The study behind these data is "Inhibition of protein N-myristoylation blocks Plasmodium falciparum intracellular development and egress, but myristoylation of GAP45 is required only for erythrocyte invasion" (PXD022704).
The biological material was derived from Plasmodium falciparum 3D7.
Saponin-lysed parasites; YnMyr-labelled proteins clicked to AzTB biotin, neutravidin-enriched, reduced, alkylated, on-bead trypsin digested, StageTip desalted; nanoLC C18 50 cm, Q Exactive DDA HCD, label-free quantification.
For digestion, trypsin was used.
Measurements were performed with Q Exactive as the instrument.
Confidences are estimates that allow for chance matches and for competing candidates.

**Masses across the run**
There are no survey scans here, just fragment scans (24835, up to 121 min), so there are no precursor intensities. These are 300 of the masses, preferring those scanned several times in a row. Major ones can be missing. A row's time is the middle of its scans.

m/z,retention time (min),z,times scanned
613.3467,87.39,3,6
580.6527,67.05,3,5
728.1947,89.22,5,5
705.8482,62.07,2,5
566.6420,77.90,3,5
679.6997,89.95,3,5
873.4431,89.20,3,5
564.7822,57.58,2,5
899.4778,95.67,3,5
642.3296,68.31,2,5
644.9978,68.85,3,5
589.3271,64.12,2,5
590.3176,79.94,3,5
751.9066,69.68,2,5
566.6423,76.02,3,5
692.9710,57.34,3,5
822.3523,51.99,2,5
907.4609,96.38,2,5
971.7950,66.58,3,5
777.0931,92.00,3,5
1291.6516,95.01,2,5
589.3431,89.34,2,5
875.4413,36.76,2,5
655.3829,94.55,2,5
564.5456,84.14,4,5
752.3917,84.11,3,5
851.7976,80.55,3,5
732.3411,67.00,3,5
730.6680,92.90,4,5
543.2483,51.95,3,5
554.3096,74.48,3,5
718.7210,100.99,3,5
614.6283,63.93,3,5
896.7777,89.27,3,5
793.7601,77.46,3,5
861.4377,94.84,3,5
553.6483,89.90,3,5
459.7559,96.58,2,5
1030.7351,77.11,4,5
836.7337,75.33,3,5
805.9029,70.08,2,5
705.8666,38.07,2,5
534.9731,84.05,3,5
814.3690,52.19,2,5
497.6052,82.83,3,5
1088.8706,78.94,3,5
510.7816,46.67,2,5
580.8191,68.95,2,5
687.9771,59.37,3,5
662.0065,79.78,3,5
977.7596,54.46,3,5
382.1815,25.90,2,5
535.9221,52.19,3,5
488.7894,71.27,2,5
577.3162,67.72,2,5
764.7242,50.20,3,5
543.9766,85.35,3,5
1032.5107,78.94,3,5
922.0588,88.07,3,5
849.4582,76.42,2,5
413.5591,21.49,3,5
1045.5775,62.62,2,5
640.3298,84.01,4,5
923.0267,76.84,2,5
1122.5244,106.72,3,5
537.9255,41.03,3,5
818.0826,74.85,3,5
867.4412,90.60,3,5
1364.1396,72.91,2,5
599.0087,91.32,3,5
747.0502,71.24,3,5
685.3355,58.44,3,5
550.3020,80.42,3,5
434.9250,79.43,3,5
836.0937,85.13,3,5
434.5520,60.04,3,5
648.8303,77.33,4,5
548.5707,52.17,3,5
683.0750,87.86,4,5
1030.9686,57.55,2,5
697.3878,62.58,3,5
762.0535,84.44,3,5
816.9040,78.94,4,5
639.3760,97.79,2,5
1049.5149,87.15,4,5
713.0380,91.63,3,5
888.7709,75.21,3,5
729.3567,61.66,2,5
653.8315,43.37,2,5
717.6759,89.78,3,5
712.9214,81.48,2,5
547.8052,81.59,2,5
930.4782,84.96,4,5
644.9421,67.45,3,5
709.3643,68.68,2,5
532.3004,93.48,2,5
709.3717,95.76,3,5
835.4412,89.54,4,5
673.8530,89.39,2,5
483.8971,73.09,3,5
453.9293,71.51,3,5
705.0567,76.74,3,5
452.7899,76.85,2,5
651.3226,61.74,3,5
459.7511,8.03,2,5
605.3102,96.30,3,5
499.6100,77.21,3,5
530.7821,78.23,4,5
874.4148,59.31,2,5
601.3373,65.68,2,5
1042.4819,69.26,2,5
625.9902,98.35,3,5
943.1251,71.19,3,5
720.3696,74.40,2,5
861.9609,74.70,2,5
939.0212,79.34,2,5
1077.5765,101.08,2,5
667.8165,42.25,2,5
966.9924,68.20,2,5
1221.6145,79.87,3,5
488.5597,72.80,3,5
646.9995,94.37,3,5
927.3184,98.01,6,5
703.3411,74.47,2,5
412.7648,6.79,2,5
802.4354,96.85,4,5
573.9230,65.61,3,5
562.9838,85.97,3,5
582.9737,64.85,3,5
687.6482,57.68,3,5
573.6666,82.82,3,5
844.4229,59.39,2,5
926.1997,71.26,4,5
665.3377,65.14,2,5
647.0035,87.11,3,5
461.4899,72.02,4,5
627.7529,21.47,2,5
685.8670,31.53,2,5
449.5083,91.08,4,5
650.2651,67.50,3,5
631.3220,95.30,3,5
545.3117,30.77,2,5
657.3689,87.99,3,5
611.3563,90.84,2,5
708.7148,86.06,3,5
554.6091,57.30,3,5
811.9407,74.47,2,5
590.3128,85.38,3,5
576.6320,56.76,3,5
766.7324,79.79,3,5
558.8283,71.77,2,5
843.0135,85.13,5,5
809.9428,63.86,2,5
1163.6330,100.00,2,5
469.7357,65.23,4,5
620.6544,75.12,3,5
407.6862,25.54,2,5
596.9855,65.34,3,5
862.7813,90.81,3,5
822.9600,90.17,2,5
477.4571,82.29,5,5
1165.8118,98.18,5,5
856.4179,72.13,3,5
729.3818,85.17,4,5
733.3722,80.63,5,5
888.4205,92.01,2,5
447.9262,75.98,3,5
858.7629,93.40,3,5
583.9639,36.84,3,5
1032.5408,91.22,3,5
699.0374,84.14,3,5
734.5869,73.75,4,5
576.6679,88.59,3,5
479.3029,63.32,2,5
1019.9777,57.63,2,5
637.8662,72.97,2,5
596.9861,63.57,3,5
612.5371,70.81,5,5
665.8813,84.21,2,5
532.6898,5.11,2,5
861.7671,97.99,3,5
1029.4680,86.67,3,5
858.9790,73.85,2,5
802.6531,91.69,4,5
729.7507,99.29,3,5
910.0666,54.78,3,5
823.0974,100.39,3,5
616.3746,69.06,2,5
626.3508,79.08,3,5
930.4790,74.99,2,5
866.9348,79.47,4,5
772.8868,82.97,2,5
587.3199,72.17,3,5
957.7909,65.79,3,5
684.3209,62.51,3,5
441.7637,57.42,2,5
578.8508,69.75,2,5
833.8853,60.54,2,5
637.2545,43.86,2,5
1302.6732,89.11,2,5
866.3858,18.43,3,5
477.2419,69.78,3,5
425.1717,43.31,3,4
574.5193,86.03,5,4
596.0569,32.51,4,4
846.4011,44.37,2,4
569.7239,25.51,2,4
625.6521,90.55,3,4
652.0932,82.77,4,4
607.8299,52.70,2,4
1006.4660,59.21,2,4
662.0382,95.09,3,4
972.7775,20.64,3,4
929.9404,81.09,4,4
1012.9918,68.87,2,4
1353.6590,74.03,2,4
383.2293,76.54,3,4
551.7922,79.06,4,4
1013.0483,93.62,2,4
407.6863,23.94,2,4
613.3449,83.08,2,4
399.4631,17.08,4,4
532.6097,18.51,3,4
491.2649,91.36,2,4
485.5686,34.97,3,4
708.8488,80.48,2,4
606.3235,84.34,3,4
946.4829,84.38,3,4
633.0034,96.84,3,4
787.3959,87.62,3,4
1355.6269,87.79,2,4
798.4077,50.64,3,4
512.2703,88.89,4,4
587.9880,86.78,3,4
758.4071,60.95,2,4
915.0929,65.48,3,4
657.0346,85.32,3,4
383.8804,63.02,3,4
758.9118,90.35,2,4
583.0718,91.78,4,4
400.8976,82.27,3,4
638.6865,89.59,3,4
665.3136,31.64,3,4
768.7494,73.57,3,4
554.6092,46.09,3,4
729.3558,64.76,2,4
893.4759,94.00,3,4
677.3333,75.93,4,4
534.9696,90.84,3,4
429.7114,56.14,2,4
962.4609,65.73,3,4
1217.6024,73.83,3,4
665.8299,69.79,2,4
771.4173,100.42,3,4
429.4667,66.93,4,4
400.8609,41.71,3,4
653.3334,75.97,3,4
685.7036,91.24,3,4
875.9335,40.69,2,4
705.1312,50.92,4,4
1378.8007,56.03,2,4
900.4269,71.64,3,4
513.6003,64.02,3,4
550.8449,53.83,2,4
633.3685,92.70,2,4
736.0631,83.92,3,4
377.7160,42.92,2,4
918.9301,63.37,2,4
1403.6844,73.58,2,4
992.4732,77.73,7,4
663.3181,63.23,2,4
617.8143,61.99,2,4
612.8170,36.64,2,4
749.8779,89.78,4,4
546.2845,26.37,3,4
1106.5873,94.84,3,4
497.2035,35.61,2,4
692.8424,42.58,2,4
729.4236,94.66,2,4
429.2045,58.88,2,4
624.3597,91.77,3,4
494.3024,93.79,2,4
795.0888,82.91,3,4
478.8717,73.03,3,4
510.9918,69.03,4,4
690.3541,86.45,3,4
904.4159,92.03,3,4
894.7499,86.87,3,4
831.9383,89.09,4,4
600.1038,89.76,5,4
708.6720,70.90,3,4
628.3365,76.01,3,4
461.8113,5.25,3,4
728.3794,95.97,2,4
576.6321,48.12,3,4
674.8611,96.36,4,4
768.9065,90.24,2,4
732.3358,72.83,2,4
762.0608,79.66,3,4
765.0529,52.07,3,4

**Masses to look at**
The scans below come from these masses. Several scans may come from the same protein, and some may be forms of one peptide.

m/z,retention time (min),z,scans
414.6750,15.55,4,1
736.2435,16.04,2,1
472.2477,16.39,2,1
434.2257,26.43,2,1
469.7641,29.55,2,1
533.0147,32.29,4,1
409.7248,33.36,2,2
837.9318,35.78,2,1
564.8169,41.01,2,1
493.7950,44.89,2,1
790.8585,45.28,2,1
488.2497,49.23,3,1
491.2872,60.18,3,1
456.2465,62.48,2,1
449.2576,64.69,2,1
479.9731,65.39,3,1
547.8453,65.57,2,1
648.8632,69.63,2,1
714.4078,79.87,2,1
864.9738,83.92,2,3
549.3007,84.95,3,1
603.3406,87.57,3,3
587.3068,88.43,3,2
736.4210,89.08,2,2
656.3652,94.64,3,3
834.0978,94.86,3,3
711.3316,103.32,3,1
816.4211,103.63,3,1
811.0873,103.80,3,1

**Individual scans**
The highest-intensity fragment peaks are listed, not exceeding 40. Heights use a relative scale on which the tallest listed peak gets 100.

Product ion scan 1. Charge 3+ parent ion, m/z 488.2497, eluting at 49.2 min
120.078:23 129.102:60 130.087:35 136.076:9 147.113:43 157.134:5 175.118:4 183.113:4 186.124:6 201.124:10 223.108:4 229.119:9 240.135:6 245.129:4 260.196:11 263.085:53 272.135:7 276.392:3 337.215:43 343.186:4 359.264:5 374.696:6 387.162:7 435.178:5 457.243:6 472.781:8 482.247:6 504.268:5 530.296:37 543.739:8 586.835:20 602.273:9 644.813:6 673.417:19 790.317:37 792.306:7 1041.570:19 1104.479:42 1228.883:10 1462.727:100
Candidate: not identified

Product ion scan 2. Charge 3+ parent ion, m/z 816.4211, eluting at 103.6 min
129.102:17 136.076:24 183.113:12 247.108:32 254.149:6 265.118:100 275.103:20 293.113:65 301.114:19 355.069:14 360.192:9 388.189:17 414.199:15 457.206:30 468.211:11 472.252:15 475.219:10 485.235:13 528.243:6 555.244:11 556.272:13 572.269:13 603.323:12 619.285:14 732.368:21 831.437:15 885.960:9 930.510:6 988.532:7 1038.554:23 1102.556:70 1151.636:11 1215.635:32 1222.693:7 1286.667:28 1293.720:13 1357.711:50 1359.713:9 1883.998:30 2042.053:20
Candidate: EYISAIDNAIAALGDVVLM(ox)HTSK - 99%
Annotation:
- y1-H2O, 129.102
- imm Y, 136.076
- a2, 265.118
- b2-H2O, 275.103
- b2, 293.113
- internal DNA, 301.114
- internal VLM(ox), 360.192
- b3-H2O, 388.189
- internal AIDN, 414.199
- y4, 472.252
- b4-H2O, 475.219
- y5, 619.285
- y6, 732.368
- y7, 831.437
- y17++, 885.960
- y8, 930.510
- y10-CH4SO, 1038.554
- y10, 1102.556
- y11-CH4SO, 1151.636
- y11, 1215.635
- y12, 1286.667
- y13-CH4SO, 1293.720
- y13, 1357.711
- y18, 1883.998
- y20, 2042.053

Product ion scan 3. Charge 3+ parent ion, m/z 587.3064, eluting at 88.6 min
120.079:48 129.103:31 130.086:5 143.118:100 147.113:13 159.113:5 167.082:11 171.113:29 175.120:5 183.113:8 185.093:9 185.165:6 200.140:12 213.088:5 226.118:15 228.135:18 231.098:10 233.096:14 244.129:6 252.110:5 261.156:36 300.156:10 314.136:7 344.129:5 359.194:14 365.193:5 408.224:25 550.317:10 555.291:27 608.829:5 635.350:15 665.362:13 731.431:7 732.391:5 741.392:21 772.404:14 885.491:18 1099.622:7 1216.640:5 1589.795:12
Candidate: GIEMTETILHNIFNK - 99%
Annotation:
- imm F, 120.079
- y1-H2O, 129.103
- y1-NH3, 130.086
- a2, 143.118
- y1, 147.113
- b2, 171.113
- internal NI-CO, 200.140
- internal TE-H2O, 213.088
- internal NI, 228.135
- internal TE, 231.098
- internal MT, 233.096
- y2-NH3, 244.129
- internal HN, 252.110
- y2, 261.156
- b3, 300.156
- internal LHN, 365.193
- y3, 408.224
- y9++, 550.317
- y5, 635.350
- y11++, 665.362
- y6, 772.404
- y7, 885.491
- y9, 1099.622
- y13, 1589.795

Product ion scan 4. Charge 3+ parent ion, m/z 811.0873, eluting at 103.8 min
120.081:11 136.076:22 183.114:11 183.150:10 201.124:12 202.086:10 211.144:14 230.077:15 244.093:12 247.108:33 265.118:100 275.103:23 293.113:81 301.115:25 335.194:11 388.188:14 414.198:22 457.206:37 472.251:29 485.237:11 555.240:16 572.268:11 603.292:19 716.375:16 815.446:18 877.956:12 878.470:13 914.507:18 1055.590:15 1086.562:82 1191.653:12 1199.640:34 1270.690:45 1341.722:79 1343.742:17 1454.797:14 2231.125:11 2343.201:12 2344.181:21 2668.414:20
Compared with scan 2, the neutral mass is about 16.00 Da lighter. Recurring here: scan 2's b2 and y4. Moved by the same mass: that scan's y5 to 603.292, y6 to 716.375, y7 to 815.446, y8 to 914.507, y10 to 1086.562.
Candidate: EYISAIDNAIAALGDVVLMHTSK - 99%
Annotation:
- imm Y, 136.076
- internal IS-H2O, 183.114
- internal IS, 201.124
- internal DN, 230.077
- a2, 265.118
- b2-H2O, 275.103
- b2, 293.113
- internal DNA, 301.115
- y3, 335.194
- b3-H2O, 388.188
- internal AIDN, 414.198
- y4, 472.251
- y5, 603.292
- y6, 716.375
- y7, 815.446
- y17++, 877.956
- y8, 914.507
- y10, 1086.562
- y11, 1199.640
- y12, 1270.690
- y13, 1341.722
- y14, 1454.797

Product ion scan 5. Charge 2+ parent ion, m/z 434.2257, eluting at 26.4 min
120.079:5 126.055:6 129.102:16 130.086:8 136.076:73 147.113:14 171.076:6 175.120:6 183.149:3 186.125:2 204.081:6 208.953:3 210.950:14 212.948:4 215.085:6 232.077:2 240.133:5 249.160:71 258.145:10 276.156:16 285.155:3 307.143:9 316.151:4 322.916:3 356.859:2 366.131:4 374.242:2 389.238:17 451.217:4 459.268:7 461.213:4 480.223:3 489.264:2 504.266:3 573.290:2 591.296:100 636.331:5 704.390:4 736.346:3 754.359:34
Candidate: LYSDIEK - 98%
Annotation:
- y1-H2O, 129.102
- y1-NH3, 130.086
- imm Y, 136.076
- y1, 147.113
- a2, 249.160
- y2-H2O, 258.145
- y2, 276.156
- internal SDI, 316.151
- internal YSD, 366.131
- y3, 389.238
- y4, 504.266
- y5-H2O, 573.290
- y5, 591.296
- y6-H2O, 736.346
- y6, 754.359

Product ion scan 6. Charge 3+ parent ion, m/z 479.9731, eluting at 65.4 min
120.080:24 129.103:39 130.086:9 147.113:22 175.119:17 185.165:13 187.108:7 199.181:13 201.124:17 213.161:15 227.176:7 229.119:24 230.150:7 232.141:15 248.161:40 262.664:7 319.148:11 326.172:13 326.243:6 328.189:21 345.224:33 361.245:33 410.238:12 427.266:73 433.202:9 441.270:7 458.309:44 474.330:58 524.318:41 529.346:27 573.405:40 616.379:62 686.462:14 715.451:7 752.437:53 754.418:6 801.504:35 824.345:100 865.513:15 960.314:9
Candidate: KINAPIDLVLLTK - 99%
Annotation:
- y1-H2O, 129.103
- y1-NH3, 130.086
- y1, 147.113
- internal LV-CO, 185.165
- internal LL-CO, 199.181
- internal ID-CO, 201.124
- internal LV, 213.161
- internal LL, 227.176
- internal ID, 229.119
- y2-H2O, 230.150
- y2, 248.161
- b5++, 262.664
- internal PID, 326.172
- internal LVL, 326.243
- internal DLV, 328.189
- y3, 361.245
- b4-NH3, 410.238
- b4, 427.266
- internal IDLV, 441.270
- y4, 474.330
- b5, 524.318
- y5, 573.405
- b7, 752.437
- y7, 801.504
- b8, 865.513

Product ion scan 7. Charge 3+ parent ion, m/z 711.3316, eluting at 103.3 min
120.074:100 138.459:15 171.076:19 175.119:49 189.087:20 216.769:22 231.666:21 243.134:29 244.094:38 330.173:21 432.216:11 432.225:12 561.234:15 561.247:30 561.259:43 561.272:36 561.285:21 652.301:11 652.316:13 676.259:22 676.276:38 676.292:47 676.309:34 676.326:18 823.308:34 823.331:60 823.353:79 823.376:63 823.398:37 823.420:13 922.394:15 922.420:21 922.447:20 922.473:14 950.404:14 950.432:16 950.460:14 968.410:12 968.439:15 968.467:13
Candidate: TSELFDQFLEVFDEQER - 99%
Annotation:
- b2-H2O, 171.076
- y1, 175.119
- b2, 189.087
- y3, 432.216
- y4, 561.259
- y5, 676.292
- y6, 823.353
- y7, 922.420
- b8-H2O, 950.432
- b8, 968.439

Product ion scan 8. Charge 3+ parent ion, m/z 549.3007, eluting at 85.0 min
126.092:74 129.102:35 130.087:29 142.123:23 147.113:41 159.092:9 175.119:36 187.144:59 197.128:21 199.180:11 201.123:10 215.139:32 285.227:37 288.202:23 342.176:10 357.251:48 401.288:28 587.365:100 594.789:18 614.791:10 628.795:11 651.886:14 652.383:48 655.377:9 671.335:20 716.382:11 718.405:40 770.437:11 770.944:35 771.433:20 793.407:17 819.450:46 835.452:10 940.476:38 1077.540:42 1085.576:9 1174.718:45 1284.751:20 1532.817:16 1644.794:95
Candidate: LTLLQHFDSSFPIK - 99%
Annotation:
- y1-H2O, 129.102
- y1-NH3, 130.087
- y1, 147.113
- a2, 187.144
- b2-H2O, 197.128
- b2, 215.139
- y3, 357.251
- y10-NH3++, 594.789
- y12++, 716.382
- y7, 793.407
- y8, 940.476
- y9, 1077.540
- y13, 1532.817

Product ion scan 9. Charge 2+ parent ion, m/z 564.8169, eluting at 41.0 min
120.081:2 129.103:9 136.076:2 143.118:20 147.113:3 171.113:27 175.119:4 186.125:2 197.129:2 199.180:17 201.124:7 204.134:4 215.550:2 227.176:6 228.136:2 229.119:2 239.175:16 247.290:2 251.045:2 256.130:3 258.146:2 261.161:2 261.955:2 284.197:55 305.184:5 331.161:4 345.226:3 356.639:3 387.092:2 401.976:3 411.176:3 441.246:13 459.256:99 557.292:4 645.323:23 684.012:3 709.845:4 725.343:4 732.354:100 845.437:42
Candidate: GILLSGEPGTGK - 99%
Annotation:
- y1-H2O, 129.103
- a2, 143.118
- y1, 147.113
- b2, 171.113
- y2-H2O, 186.125
- internal IL-CO, 199.180
- internal LS, 201.124
- y2, 204.134
- internal IL, 227.176
- internal PGT, 256.130
- internal LSG, 258.146
- b3, 284.197
- y3, 305.184
- y5-H2O, 441.246
- y5, 459.256
- y7, 645.323
- y8, 732.354
- y9, 845.437

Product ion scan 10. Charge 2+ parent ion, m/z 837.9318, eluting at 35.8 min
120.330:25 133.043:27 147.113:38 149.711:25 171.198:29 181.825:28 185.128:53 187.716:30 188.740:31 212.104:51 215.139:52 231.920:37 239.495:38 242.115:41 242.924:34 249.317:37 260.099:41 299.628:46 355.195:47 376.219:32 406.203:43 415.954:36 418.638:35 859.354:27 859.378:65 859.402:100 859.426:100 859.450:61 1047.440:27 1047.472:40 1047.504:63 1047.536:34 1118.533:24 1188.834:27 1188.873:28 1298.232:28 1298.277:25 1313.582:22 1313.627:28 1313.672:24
Candidate: IALTSAASTPEQETQK - 90%
Annotation:
- y1, 147.113
- b2, 185.128
- y3, 376.219
- y9, 1047.504
- y10, 1118.533

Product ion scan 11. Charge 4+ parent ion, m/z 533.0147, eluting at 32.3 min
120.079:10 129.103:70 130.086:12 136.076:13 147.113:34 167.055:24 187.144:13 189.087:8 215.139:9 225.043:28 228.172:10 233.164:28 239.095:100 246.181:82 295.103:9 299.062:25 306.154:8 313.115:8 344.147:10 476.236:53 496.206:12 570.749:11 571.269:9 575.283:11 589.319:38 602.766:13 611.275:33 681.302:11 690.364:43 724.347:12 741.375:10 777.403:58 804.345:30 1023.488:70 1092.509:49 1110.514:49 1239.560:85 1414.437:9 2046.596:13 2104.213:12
Candidate: VKESHNVNDSELSTIDDVK - 99%
Annotation:
- y1-H2O, 129.103
- y1-NH3, 130.086
- y1, 147.113
- internal TI-CO, 187.144
- internal ST, 189.087
- internal TI, 215.139
- b2, 228.172
- y2, 246.181
- internal IDD, 344.147
- y4, 476.236
- y5, 589.319
- b11-H2O++, 611.275
- y6, 690.364
- y7, 777.403
- b9, 1023.488
- b10-H2O, 1092.509
- b10, 1110.514
- b11, 1239.560

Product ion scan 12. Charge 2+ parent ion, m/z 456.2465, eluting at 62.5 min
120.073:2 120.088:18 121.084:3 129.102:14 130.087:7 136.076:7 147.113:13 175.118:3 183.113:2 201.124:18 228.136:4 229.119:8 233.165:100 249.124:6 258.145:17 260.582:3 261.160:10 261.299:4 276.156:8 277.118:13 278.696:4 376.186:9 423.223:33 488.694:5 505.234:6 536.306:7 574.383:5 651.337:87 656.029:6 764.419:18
Candidate: FIDIFEK - 99%
Annotation:
- y1-H2O, 129.102
- y1-NH3, 130.087
- y1, 147.113
- internal ID-CO, 201.124
- internal ID, 229.119
- a2, 233.165
- internal FE-CO, 249.124
- y2-H2O, 258.145
- b2, 261.160
- y2, 276.156
- internal FE, 277.118
- b3, 376.186
- y3, 423.223
- y4, 536.306
- y5, 651.337
- y6, 764.419

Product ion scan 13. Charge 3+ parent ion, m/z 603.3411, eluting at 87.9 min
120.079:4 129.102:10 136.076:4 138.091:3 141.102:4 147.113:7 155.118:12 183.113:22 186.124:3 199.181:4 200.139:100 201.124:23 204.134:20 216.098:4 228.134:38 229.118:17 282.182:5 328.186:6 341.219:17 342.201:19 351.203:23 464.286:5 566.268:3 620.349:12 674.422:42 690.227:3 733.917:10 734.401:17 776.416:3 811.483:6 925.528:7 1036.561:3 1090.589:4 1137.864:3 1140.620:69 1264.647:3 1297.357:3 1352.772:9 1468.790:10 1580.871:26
Candidate: NLIDLVSQNHPLLFGK - 99%
Annotation:
- imm F, 120.079
- y1-H2O, 129.102
- y1, 147.113
- y2-H2O, 186.124
- a2, 200.139
- internal ID-CO, 201.124
- y2, 204.134
- internal SQ, 216.098
- b2, 228.134
- internal ID, 229.118
- internal DLV, 328.186
- b3, 341.219
- internal LID, 342.201
- y3, 351.203
- y4, 464.286
- y11++, 620.349
- y6, 674.422
- y13++, 734.401
- y7, 811.483
- y8, 925.528
- y9-NH3, 1036.561
- y10, 1140.620
- y12, 1352.772
- y14, 1580.871

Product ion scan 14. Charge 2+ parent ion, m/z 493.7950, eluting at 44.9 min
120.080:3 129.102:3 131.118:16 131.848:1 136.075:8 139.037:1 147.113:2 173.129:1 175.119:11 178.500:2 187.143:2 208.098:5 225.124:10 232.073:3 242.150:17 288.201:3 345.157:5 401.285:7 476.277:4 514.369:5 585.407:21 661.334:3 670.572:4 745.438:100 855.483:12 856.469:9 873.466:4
Candidate: LQC(cam)AILIR - 99%
Annotation:
- y1, 175.119
- b2-NH3, 225.124
- internal C(cam)A, 232.073
- b2, 242.150
- y2, 288.201
- internal C(cam)AI, 345.157
- y3, 401.285
- y4, 514.369
- y5, 585.407
- y6, 745.438
- y7-NH3, 856.469

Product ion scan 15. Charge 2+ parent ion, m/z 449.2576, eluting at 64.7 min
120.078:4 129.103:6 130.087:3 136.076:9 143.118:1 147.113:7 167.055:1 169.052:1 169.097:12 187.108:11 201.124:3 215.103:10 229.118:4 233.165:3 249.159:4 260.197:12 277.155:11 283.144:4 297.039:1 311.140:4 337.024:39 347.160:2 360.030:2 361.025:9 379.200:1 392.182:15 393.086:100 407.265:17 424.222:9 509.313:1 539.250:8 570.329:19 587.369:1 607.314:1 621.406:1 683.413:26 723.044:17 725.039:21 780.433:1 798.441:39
Candidate: VDLYFLK - 99%
Annotation:
- y1-H2O, 129.103
- y1-NH3, 130.087
- imm Y, 136.076
- y1, 147.113
- a2, 187.108
- b2, 215.103
- y2, 260.197
- y4-NH3++, 277.155
- internal DLY, 392.182
- y3, 407.265
- internal LYF, 424.222
- internal DLYF, 539.250
- y4, 570.329
- y5, 683.413
- y6-H2O, 780.433
- y6, 798.441

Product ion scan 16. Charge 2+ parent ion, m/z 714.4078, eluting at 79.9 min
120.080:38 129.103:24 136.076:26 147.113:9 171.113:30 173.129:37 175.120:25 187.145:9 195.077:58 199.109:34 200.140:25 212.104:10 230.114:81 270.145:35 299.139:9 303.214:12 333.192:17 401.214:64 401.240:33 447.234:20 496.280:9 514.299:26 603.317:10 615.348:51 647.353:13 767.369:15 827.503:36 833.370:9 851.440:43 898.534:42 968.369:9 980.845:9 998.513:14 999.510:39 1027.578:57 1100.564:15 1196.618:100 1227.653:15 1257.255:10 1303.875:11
Candidate: SLSIEALVTIPER - 99%
Annotation:
- a2, 173.129
- y1, 175.120
- b3-H2O, 270.145
- y3, 401.214
- b4, 401.240
- y4-H2O, 496.280
- y4, 514.299
- y5, 615.348
- y7, 827.503
- y8, 898.534
- y9, 1027.578
Likely also present: TQPTFGFTVNWK (2+, m/z 713.36): y1 147.113, b2 230.114, y2 333.192, y3 447.234, y5 647.353, y7 851.440, y8 998.513, y10 1196.618

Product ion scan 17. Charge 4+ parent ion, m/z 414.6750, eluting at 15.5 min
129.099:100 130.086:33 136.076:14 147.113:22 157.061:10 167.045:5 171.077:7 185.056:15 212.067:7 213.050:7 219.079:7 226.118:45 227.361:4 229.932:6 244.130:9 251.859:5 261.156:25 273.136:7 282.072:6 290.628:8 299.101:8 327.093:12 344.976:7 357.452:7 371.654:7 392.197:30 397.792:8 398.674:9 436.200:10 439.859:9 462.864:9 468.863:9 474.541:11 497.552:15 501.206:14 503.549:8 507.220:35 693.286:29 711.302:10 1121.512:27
Candidate: M(ox)SDNAHYKGEDMNK - 95%
Annotation:
- y1-NH3, 130.086
- imm Y, 136.076
- y1, 147.113
- b2-CH4SO, 171.077
- y2-NH3, 244.130
- y2, 261.156
- y3, 392.197
- p-CH4SO++++, 398.674
- y11+++, 436.200
- y12+++, 474.541
- y13+++, 503.549
- y4, 507.220
- y6, 693.286
- y12++, 711.302
- y9, 1121.512

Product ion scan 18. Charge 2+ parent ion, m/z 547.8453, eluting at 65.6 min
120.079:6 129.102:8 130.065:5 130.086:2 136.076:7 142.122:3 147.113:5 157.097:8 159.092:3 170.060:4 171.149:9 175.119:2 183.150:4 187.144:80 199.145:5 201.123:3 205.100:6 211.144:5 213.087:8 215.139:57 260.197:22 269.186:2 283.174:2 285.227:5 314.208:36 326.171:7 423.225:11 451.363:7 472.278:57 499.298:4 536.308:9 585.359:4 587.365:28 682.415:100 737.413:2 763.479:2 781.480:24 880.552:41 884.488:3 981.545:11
Candidate: TIVVPLPDIK - 99%
Annotation:
- y1-H2O, 129.102
- y1-NH3, 130.086
- y1, 147.113
- internal VV-CO, 171.149
- internal PL-CO, 183.150
- a2, 187.144
- internal VV, 199.145
- internal PL, 211.144
- internal PD, 213.087
- b2, 215.139
- y2, 260.197
- b3, 314.208
- internal LPD, 326.171
- internal PLPD, 423.225
- y4, 472.278
- internal PLPDI, 536.308
- y5, 585.359
- y6, 682.415
- y7-H2O, 763.479
- y7, 781.480
- y8, 880.552

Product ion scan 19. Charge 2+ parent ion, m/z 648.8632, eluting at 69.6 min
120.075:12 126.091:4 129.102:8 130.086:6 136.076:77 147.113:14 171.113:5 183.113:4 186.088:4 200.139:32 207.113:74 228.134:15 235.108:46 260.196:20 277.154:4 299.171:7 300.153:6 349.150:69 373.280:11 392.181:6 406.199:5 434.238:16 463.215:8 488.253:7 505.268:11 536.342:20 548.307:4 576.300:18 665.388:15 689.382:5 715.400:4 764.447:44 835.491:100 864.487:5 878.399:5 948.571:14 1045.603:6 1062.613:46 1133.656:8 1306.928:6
Candidate: YANIAVEYLLK - 99%
Annotation:
- y1-H2O, 129.102
- y1-NH3, 130.086
- imm Y, 136.076
- y1, 147.113
- internal AV, 171.113
- internal AN, 186.088
- internal NI-CO, 200.139
- a2, 207.113
- internal NI, 228.134
- b2, 235.108
- y2, 260.196
- internal YL, 277.154
- internal ANI, 299.171
- internal AVE, 300.153
- b3, 349.150
- y3, 373.280
- internal VEY, 392.181
- internal EYL, 406.199
- internal AVEY, 463.215
- internal VEYL, 505.268
- y4, 536.342
- y5, 665.388
- y6, 764.447
- y7, 835.491
- y8, 948.571
- y9-NH3, 1045.603
- y9, 1062.613
- y10, 1133.656

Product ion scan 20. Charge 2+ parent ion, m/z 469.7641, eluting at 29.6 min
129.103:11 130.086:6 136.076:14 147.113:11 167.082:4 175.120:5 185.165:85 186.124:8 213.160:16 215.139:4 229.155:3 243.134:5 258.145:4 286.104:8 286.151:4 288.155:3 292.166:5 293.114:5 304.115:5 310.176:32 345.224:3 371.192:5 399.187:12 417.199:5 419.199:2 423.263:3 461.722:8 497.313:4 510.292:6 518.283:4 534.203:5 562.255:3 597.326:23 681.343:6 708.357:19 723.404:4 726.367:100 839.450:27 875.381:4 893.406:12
Candidate: VIESSIYK - 99%
Annotation:
- y1-H2O, 129.103
- y1-NH3, 130.086
- imm Y, 136.076
- y1, 147.113
- a2, 185.165
- b2, 213.160
- internal IE-CO, 215.139
- internal IE, 243.134
- internal ESS-H2O, 286.104
- internal SSI, 288.155
- y2-H2O, 292.166
- internal ESS, 304.115
- y2, 310.176
- internal IESS, 417.199
- y3, 423.263
- y4, 510.292
- y5, 597.326
- y6-H2O, 708.357
- y6, 726.367
- y7, 839.450

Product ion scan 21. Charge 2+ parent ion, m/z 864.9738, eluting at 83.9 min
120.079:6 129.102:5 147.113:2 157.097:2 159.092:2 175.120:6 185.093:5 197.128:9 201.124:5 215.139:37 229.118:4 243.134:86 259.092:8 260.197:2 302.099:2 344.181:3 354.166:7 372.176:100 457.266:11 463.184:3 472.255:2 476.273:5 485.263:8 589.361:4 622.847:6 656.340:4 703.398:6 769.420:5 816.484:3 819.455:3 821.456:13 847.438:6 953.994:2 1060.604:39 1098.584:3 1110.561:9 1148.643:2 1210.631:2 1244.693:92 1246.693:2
Candidate: LEEIPSPFLNISEIK - 99%
Annotation:
- imm F, 120.079
- y1-H2O, 129.102
- y1, 147.113
- internal PS-CO, 157.097
- internal PS, 185.093
- internal IS, 201.124
- a2, 215.139
- b2, 243.134
- internal EE, 259.092
- y2, 260.197
- a3, 344.181
- b3-H2O, 354.166
- b3, 372.176
- a4, 457.266
- internal PFLN, 472.255
- y4, 476.273
- b4, 485.263
- y5, 589.361
- y11++, 622.847
- internal PSPFLN, 656.340
- y6, 703.398
- y7, 816.484
- y9, 1060.604
- y11, 1244.693

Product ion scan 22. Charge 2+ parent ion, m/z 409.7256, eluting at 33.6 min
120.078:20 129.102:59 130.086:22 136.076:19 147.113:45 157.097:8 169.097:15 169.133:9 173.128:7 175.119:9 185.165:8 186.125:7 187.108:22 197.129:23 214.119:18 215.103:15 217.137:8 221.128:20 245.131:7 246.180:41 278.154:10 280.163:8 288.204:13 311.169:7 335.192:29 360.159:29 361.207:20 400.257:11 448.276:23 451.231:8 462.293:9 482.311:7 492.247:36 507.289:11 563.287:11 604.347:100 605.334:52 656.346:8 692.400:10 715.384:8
Candidate: GGVIMDVK - 98%
Annotation:
- y1-H2O, 129.102
- y1-NH3, 130.086
- y1, 147.113
- a3, 186.125
- b3, 214.119
- y2, 246.180
- internal IMD, 360.159
- y3, 361.207
- y4, 492.247
- y5, 605.334

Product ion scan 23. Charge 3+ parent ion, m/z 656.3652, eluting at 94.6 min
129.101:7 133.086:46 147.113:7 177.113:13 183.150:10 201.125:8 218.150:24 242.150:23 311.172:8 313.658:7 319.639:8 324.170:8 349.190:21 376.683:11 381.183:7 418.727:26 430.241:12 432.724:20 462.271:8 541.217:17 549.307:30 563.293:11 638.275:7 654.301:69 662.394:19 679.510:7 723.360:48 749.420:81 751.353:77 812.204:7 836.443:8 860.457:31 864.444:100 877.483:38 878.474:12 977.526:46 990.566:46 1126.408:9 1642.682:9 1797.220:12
Candidate: SVHGC(cam)IPLILQSLSLMAK - 99%
Annotation:
- y1-H2O, 129.101
- y1, 147.113
- y2-NH3, 201.125
- y2, 218.150
- internal LQ, 242.150
- b3, 324.170
- y3, 349.190
- b4, 381.183
- y8-H2O++, 430.241
- b8++, 432.724
- y4, 462.271
- b5, 541.217
- y5, 549.307
- b6, 654.301
- y6, 662.394
- a7, 723.360
- y7, 749.420
- b7, 751.353
- a8, 836.443
- y8-NH3, 860.457
- b8, 864.444
- y8, 877.483
- b9, 977.526
- y9, 990.566

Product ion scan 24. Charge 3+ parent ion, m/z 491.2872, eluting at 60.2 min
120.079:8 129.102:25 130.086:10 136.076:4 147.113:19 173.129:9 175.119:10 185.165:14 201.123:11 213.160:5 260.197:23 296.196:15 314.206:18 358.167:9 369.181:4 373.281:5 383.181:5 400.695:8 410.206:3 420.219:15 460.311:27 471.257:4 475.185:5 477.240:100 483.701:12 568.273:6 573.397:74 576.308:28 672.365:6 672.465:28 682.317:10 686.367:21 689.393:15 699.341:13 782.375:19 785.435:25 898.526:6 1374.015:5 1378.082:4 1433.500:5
Candidate: KNDLNNTVLSILK - 99%
Annotation:
- y1-H2O, 129.102
- y1-NH3, 130.086
- y1, 147.113
- internal TV-CO, 173.129
- internal VL-CO, 185.165
- internal TV, 201.123
- internal VL, 213.160
- y2, 260.197
- internal TVL-H2O, 296.196
- internal TVL, 314.206
- y3, 373.281
- b7++, 400.695
- y4, 460.311
- b4, 471.257
- b5-NH3, 568.273
- y5, 573.397
- y6, 672.465
- b6-NH3, 682.317
- b6, 699.341
- b7-H2O, 782.375
Likely also present: SKIDEIVLVGGSTR (3+, m/z 491.95): y1 175.119, y4 420.219, y5 477.240, y6 576.308, b6 686.367, y7 689.393, b7 785.435, b8 898.526

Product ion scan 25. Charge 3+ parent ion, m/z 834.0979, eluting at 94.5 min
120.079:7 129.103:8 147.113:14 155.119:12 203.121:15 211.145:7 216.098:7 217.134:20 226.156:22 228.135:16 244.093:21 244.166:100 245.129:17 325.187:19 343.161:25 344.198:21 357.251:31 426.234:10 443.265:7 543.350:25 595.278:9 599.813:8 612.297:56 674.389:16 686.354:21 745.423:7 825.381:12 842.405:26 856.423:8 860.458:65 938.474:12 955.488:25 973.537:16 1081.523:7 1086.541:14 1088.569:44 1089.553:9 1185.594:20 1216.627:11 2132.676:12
Candidate: VMPLNTGEPFVVQDIDAMSVLPK - 99%
Annotation:
- imm F, 120.079
- y1-H2O, 129.103
- y1, 147.113
- a2, 203.121
- internal PL, 211.145
- internal NT, 216.098
- internal PF-CO, 217.134
- y2-H2O, 226.156
- internal LN, 228.135
- internal QD, 244.093
- y2, 244.166
- internal PF, 245.129
- internal PLN, 325.187
- internal VQD, 343.161
- internal PFV, 344.198
- y3, 357.251
- internal PLNT, 426.234
- internal PFVV, 443.265
- y5, 543.350
- y11-H2O++, 599.813
- internal PLNTGE, 612.297
- y6, 674.389
- internal PFVVQD, 686.354
- y7, 745.423
- b8-NH3, 825.381
- b8, 842.405
- y8, 860.458
- y9, 973.537
- b10, 1086.541
- y10, 1088.569
- b11, 1185.594
- y11, 1216.627

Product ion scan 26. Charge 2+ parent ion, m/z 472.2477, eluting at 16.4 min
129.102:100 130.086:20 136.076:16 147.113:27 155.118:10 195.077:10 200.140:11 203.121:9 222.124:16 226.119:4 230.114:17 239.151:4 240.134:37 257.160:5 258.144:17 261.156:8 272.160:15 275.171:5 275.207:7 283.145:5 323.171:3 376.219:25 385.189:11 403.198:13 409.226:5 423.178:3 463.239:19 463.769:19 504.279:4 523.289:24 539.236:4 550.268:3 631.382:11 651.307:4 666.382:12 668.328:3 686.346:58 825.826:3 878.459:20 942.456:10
Candidate: EKYFTQK - 95%
Annotation:
- y1-H2O, 129.102
- y1-NH3, 130.086
- imm Y, 136.076
- y1, 147.113
- internal TQ, 230.114
- b2-H2O, 240.134
- y2-H2O, 257.160
- b2, 258.144
- y2, 275.171
- y3, 376.219
- b3-H2O, 403.198
- p-H2O++, 463.239
- y4, 523.289
- b4-H2O, 550.268
- b5-H2O, 651.307
- y5, 686.346

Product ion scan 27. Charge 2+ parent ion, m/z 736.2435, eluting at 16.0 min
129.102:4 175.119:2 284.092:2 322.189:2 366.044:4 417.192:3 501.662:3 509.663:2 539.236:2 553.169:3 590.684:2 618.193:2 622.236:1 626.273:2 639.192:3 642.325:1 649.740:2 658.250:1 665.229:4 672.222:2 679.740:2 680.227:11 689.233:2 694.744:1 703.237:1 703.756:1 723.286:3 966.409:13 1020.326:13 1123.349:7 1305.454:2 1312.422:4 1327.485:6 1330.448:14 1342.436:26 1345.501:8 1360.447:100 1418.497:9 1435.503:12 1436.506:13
Candidate: unknown

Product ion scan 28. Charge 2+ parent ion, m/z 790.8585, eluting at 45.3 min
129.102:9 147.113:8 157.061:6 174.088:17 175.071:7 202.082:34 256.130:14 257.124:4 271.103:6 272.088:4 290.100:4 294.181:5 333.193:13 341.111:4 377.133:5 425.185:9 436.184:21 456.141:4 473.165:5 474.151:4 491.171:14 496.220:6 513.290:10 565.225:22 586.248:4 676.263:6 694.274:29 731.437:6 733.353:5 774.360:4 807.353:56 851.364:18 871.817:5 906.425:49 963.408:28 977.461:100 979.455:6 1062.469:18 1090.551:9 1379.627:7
Candidate: NSSSDIAVLEEC(cam)EK - 99%
Annotation:
- y1-H2O, 129.102
- y1, 147.113
- internal SS-H2O, 157.061
- a2, 174.088
- internal SS, 175.071
- b2, 202.082
- b3-H2O, 271.103
- b3-NH3, 272.088
- internal SSD, 290.100
- internal SSSD, 377.133
- y3, 436.184
- b5-H2O, 473.165
- b5-NH3, 474.151
- b5, 491.171
- y4, 565.225
- b6-H2O, 586.248
- y5-H2O, 676.263
- y5, 694.274
- b8, 774.360
- y6, 807.353
- y7, 906.425
- y8, 977.461
- y9, 1090.551
- y12, 1379.627

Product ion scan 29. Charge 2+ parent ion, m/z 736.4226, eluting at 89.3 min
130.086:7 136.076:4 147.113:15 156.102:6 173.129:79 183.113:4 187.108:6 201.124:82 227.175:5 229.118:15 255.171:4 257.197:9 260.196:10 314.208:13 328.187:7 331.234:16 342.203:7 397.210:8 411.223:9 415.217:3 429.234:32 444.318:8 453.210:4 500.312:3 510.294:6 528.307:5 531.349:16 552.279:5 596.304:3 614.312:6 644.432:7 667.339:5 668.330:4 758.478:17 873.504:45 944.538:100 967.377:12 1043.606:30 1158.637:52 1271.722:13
Candidate: SLLDVADNLSLAIK - 99%
Annotation:
- y1-NH3, 130.086
- y1, 147.113
- a2, 173.129
- b2-H2O, 183.113
- b2, 201.124
- internal LL, 227.175
- internal LD, 229.118
- y2, 260.196
- b3, 314.208
- internal LDV, 328.187
- y3, 331.234
- internal LLD, 342.203
- b4-H2O, 411.223
- b4, 429.234
- y4, 444.318
- a5, 500.312
- b5-H2O, 510.294
- b5, 528.307
- y5, 531.349
- y6, 644.432
- y7, 758.478
- y8, 873.504
- y9, 944.538
- y10, 1043.606
- y11, 1158.637
- y12, 1271.722

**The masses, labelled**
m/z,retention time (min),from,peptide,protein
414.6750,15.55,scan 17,M(ox)SDNAHYKGEDMNK,GrpE protein homolog (Q8IIB6)
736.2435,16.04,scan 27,not assigned,-
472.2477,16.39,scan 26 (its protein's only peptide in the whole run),EKYFTQK,Uncharacterized protein (Q8IFP0) (rests on one peptide)
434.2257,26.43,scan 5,LYSDIEK,"LEM3/CDC50 family protein, putative (Q8IJB1)"
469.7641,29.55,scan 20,VIESSIYK,Uncharacterized protein (Q8IEG2)
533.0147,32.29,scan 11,VKESHNVNDSELSTIDDVK,"Transmembrane emp24 domain-containing protein, putative (Q8I6T5)"
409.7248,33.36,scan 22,GGVIMDVK,pdx1
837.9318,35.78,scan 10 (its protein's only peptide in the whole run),IALTSAASTPEQETQK,LytB (rests on one peptide)
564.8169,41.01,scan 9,GILLSGEPGTGK,"ATP-dependent zinc metalloprotease FTSH, putative (Q8IKI9)"
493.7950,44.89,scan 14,LQC(cam)AILIR,Karyopherin beta (Q8I3M5)
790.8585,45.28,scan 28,NSSSDIAVLEEC(cam)EK,Karyopherin beta (Q8I3M5)
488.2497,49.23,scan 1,not assigned,-
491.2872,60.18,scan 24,KNDLNNTVLSILK,Karyopherin beta (Q8I3M5)
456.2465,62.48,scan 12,FIDIFEK,"NifU-like protein, putative (C0H578)"
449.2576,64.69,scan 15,VDLYFLK,"IMP1-like protein, putative (Q8IBF5)"
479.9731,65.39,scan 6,KINAPIDLVLLTK,pdx1
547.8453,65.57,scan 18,TIVVPLPDIK,"ATP-dependent zinc metalloprotease FTSH, putative (Q8IKI9)"
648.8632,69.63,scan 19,YANIAVEYLLK,Karyopherin beta (Q8I3M5)
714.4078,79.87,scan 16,SLSIEALVTIPER,Karyopherin beta (Q8I3M5)
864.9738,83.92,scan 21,LEEIPSPFLNISEIK,Uncharacterized protein (Q8IEG2)
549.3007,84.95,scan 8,LTLLQHFDSSFPIK,"IMP1-like protein, putative (Q8IBF5)"
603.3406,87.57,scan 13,NLIDLVSQNHPLLFGK,Karyopherin beta (Q8I3M5)
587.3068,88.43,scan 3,GIEMTETILHNIFNK,GrpE protein homolog (Q8IIB6)
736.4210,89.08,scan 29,SLLDVADNLSLAIK,GrpE protein homolog (Q8IIB6)
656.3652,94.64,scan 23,SVHGC(cam)IPLILQSLSLMAK,Karyopherin beta (Q8I3M5)
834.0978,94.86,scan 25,VMPLNTGEPFVVQDIDAMSVLPK,"IMP1-like protein, putative (Q8IBF5)"
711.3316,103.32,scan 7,TSELFDQFLEVFDEQER,"Transmembrane emp24 domain-containing protein, putative (Q8I6T5)"
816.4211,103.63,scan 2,EYISAIDNAIAALGDVVLM(ox)HTSK,Karyopherin beta (Q8I3M5)
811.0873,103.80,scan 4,EYISAIDNAIAALGDVVLMHTSK,Karyopherin beta (Q8I3M5)

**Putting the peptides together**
- Scans 2, 4, 13, 14, 16, 19, 23, 24 and 28: 8 peptides of Karyopherin beta (PF3D7_0524000, Q8I3M5). These scans cover residues 31-43, 55-62, 224-255, 303-315, 967-977, 990-1012 and 1042-1057 of its 1123 residues.
- Scans 3, 17 and 29: 3 peptides of GrpE protein homolog (PF3D7_1124700, Q8IIB6). These scans cover residues 56-69, 196-209 and 228-242 of its 301 residues.
- Scans 6 and 22: 2 peptides of Pyridoxal 5'-phosphate synthase subunit Pdx1 (pdx1, C6KT50). These scans cover residues 21-28 and 190-202 of its 301 residues.
- Scans 7 and 11: 2 peptides of Transmembrane emp24 domain-containing protein, putative (PF3D7_1314500, Q8I6T5). These scans cover residues 115-133 and 139-155 of its 206 residues.
- Scans 8, 15 and 25: 3 peptides of IMP1-like protein, putative (PF3D7_0730400, Q8IBF5). These scans cover residues 84-104 and 108-130 of its 158 residues.
- Scans 9 and 18: 2 peptides of ATP-dependent zinc metalloprotease FTSH, putative (PF3D7_1464900, Q8IKI9). These scans cover residues 289-300 and 415-424 of its 706 residues.
- Scans 20 and 21: 2 peptides of Uncharacterized protein (PF3D7_1315300, Q8IEG2). These scans cover residues 305-319 and 376-383 of its 477 residues.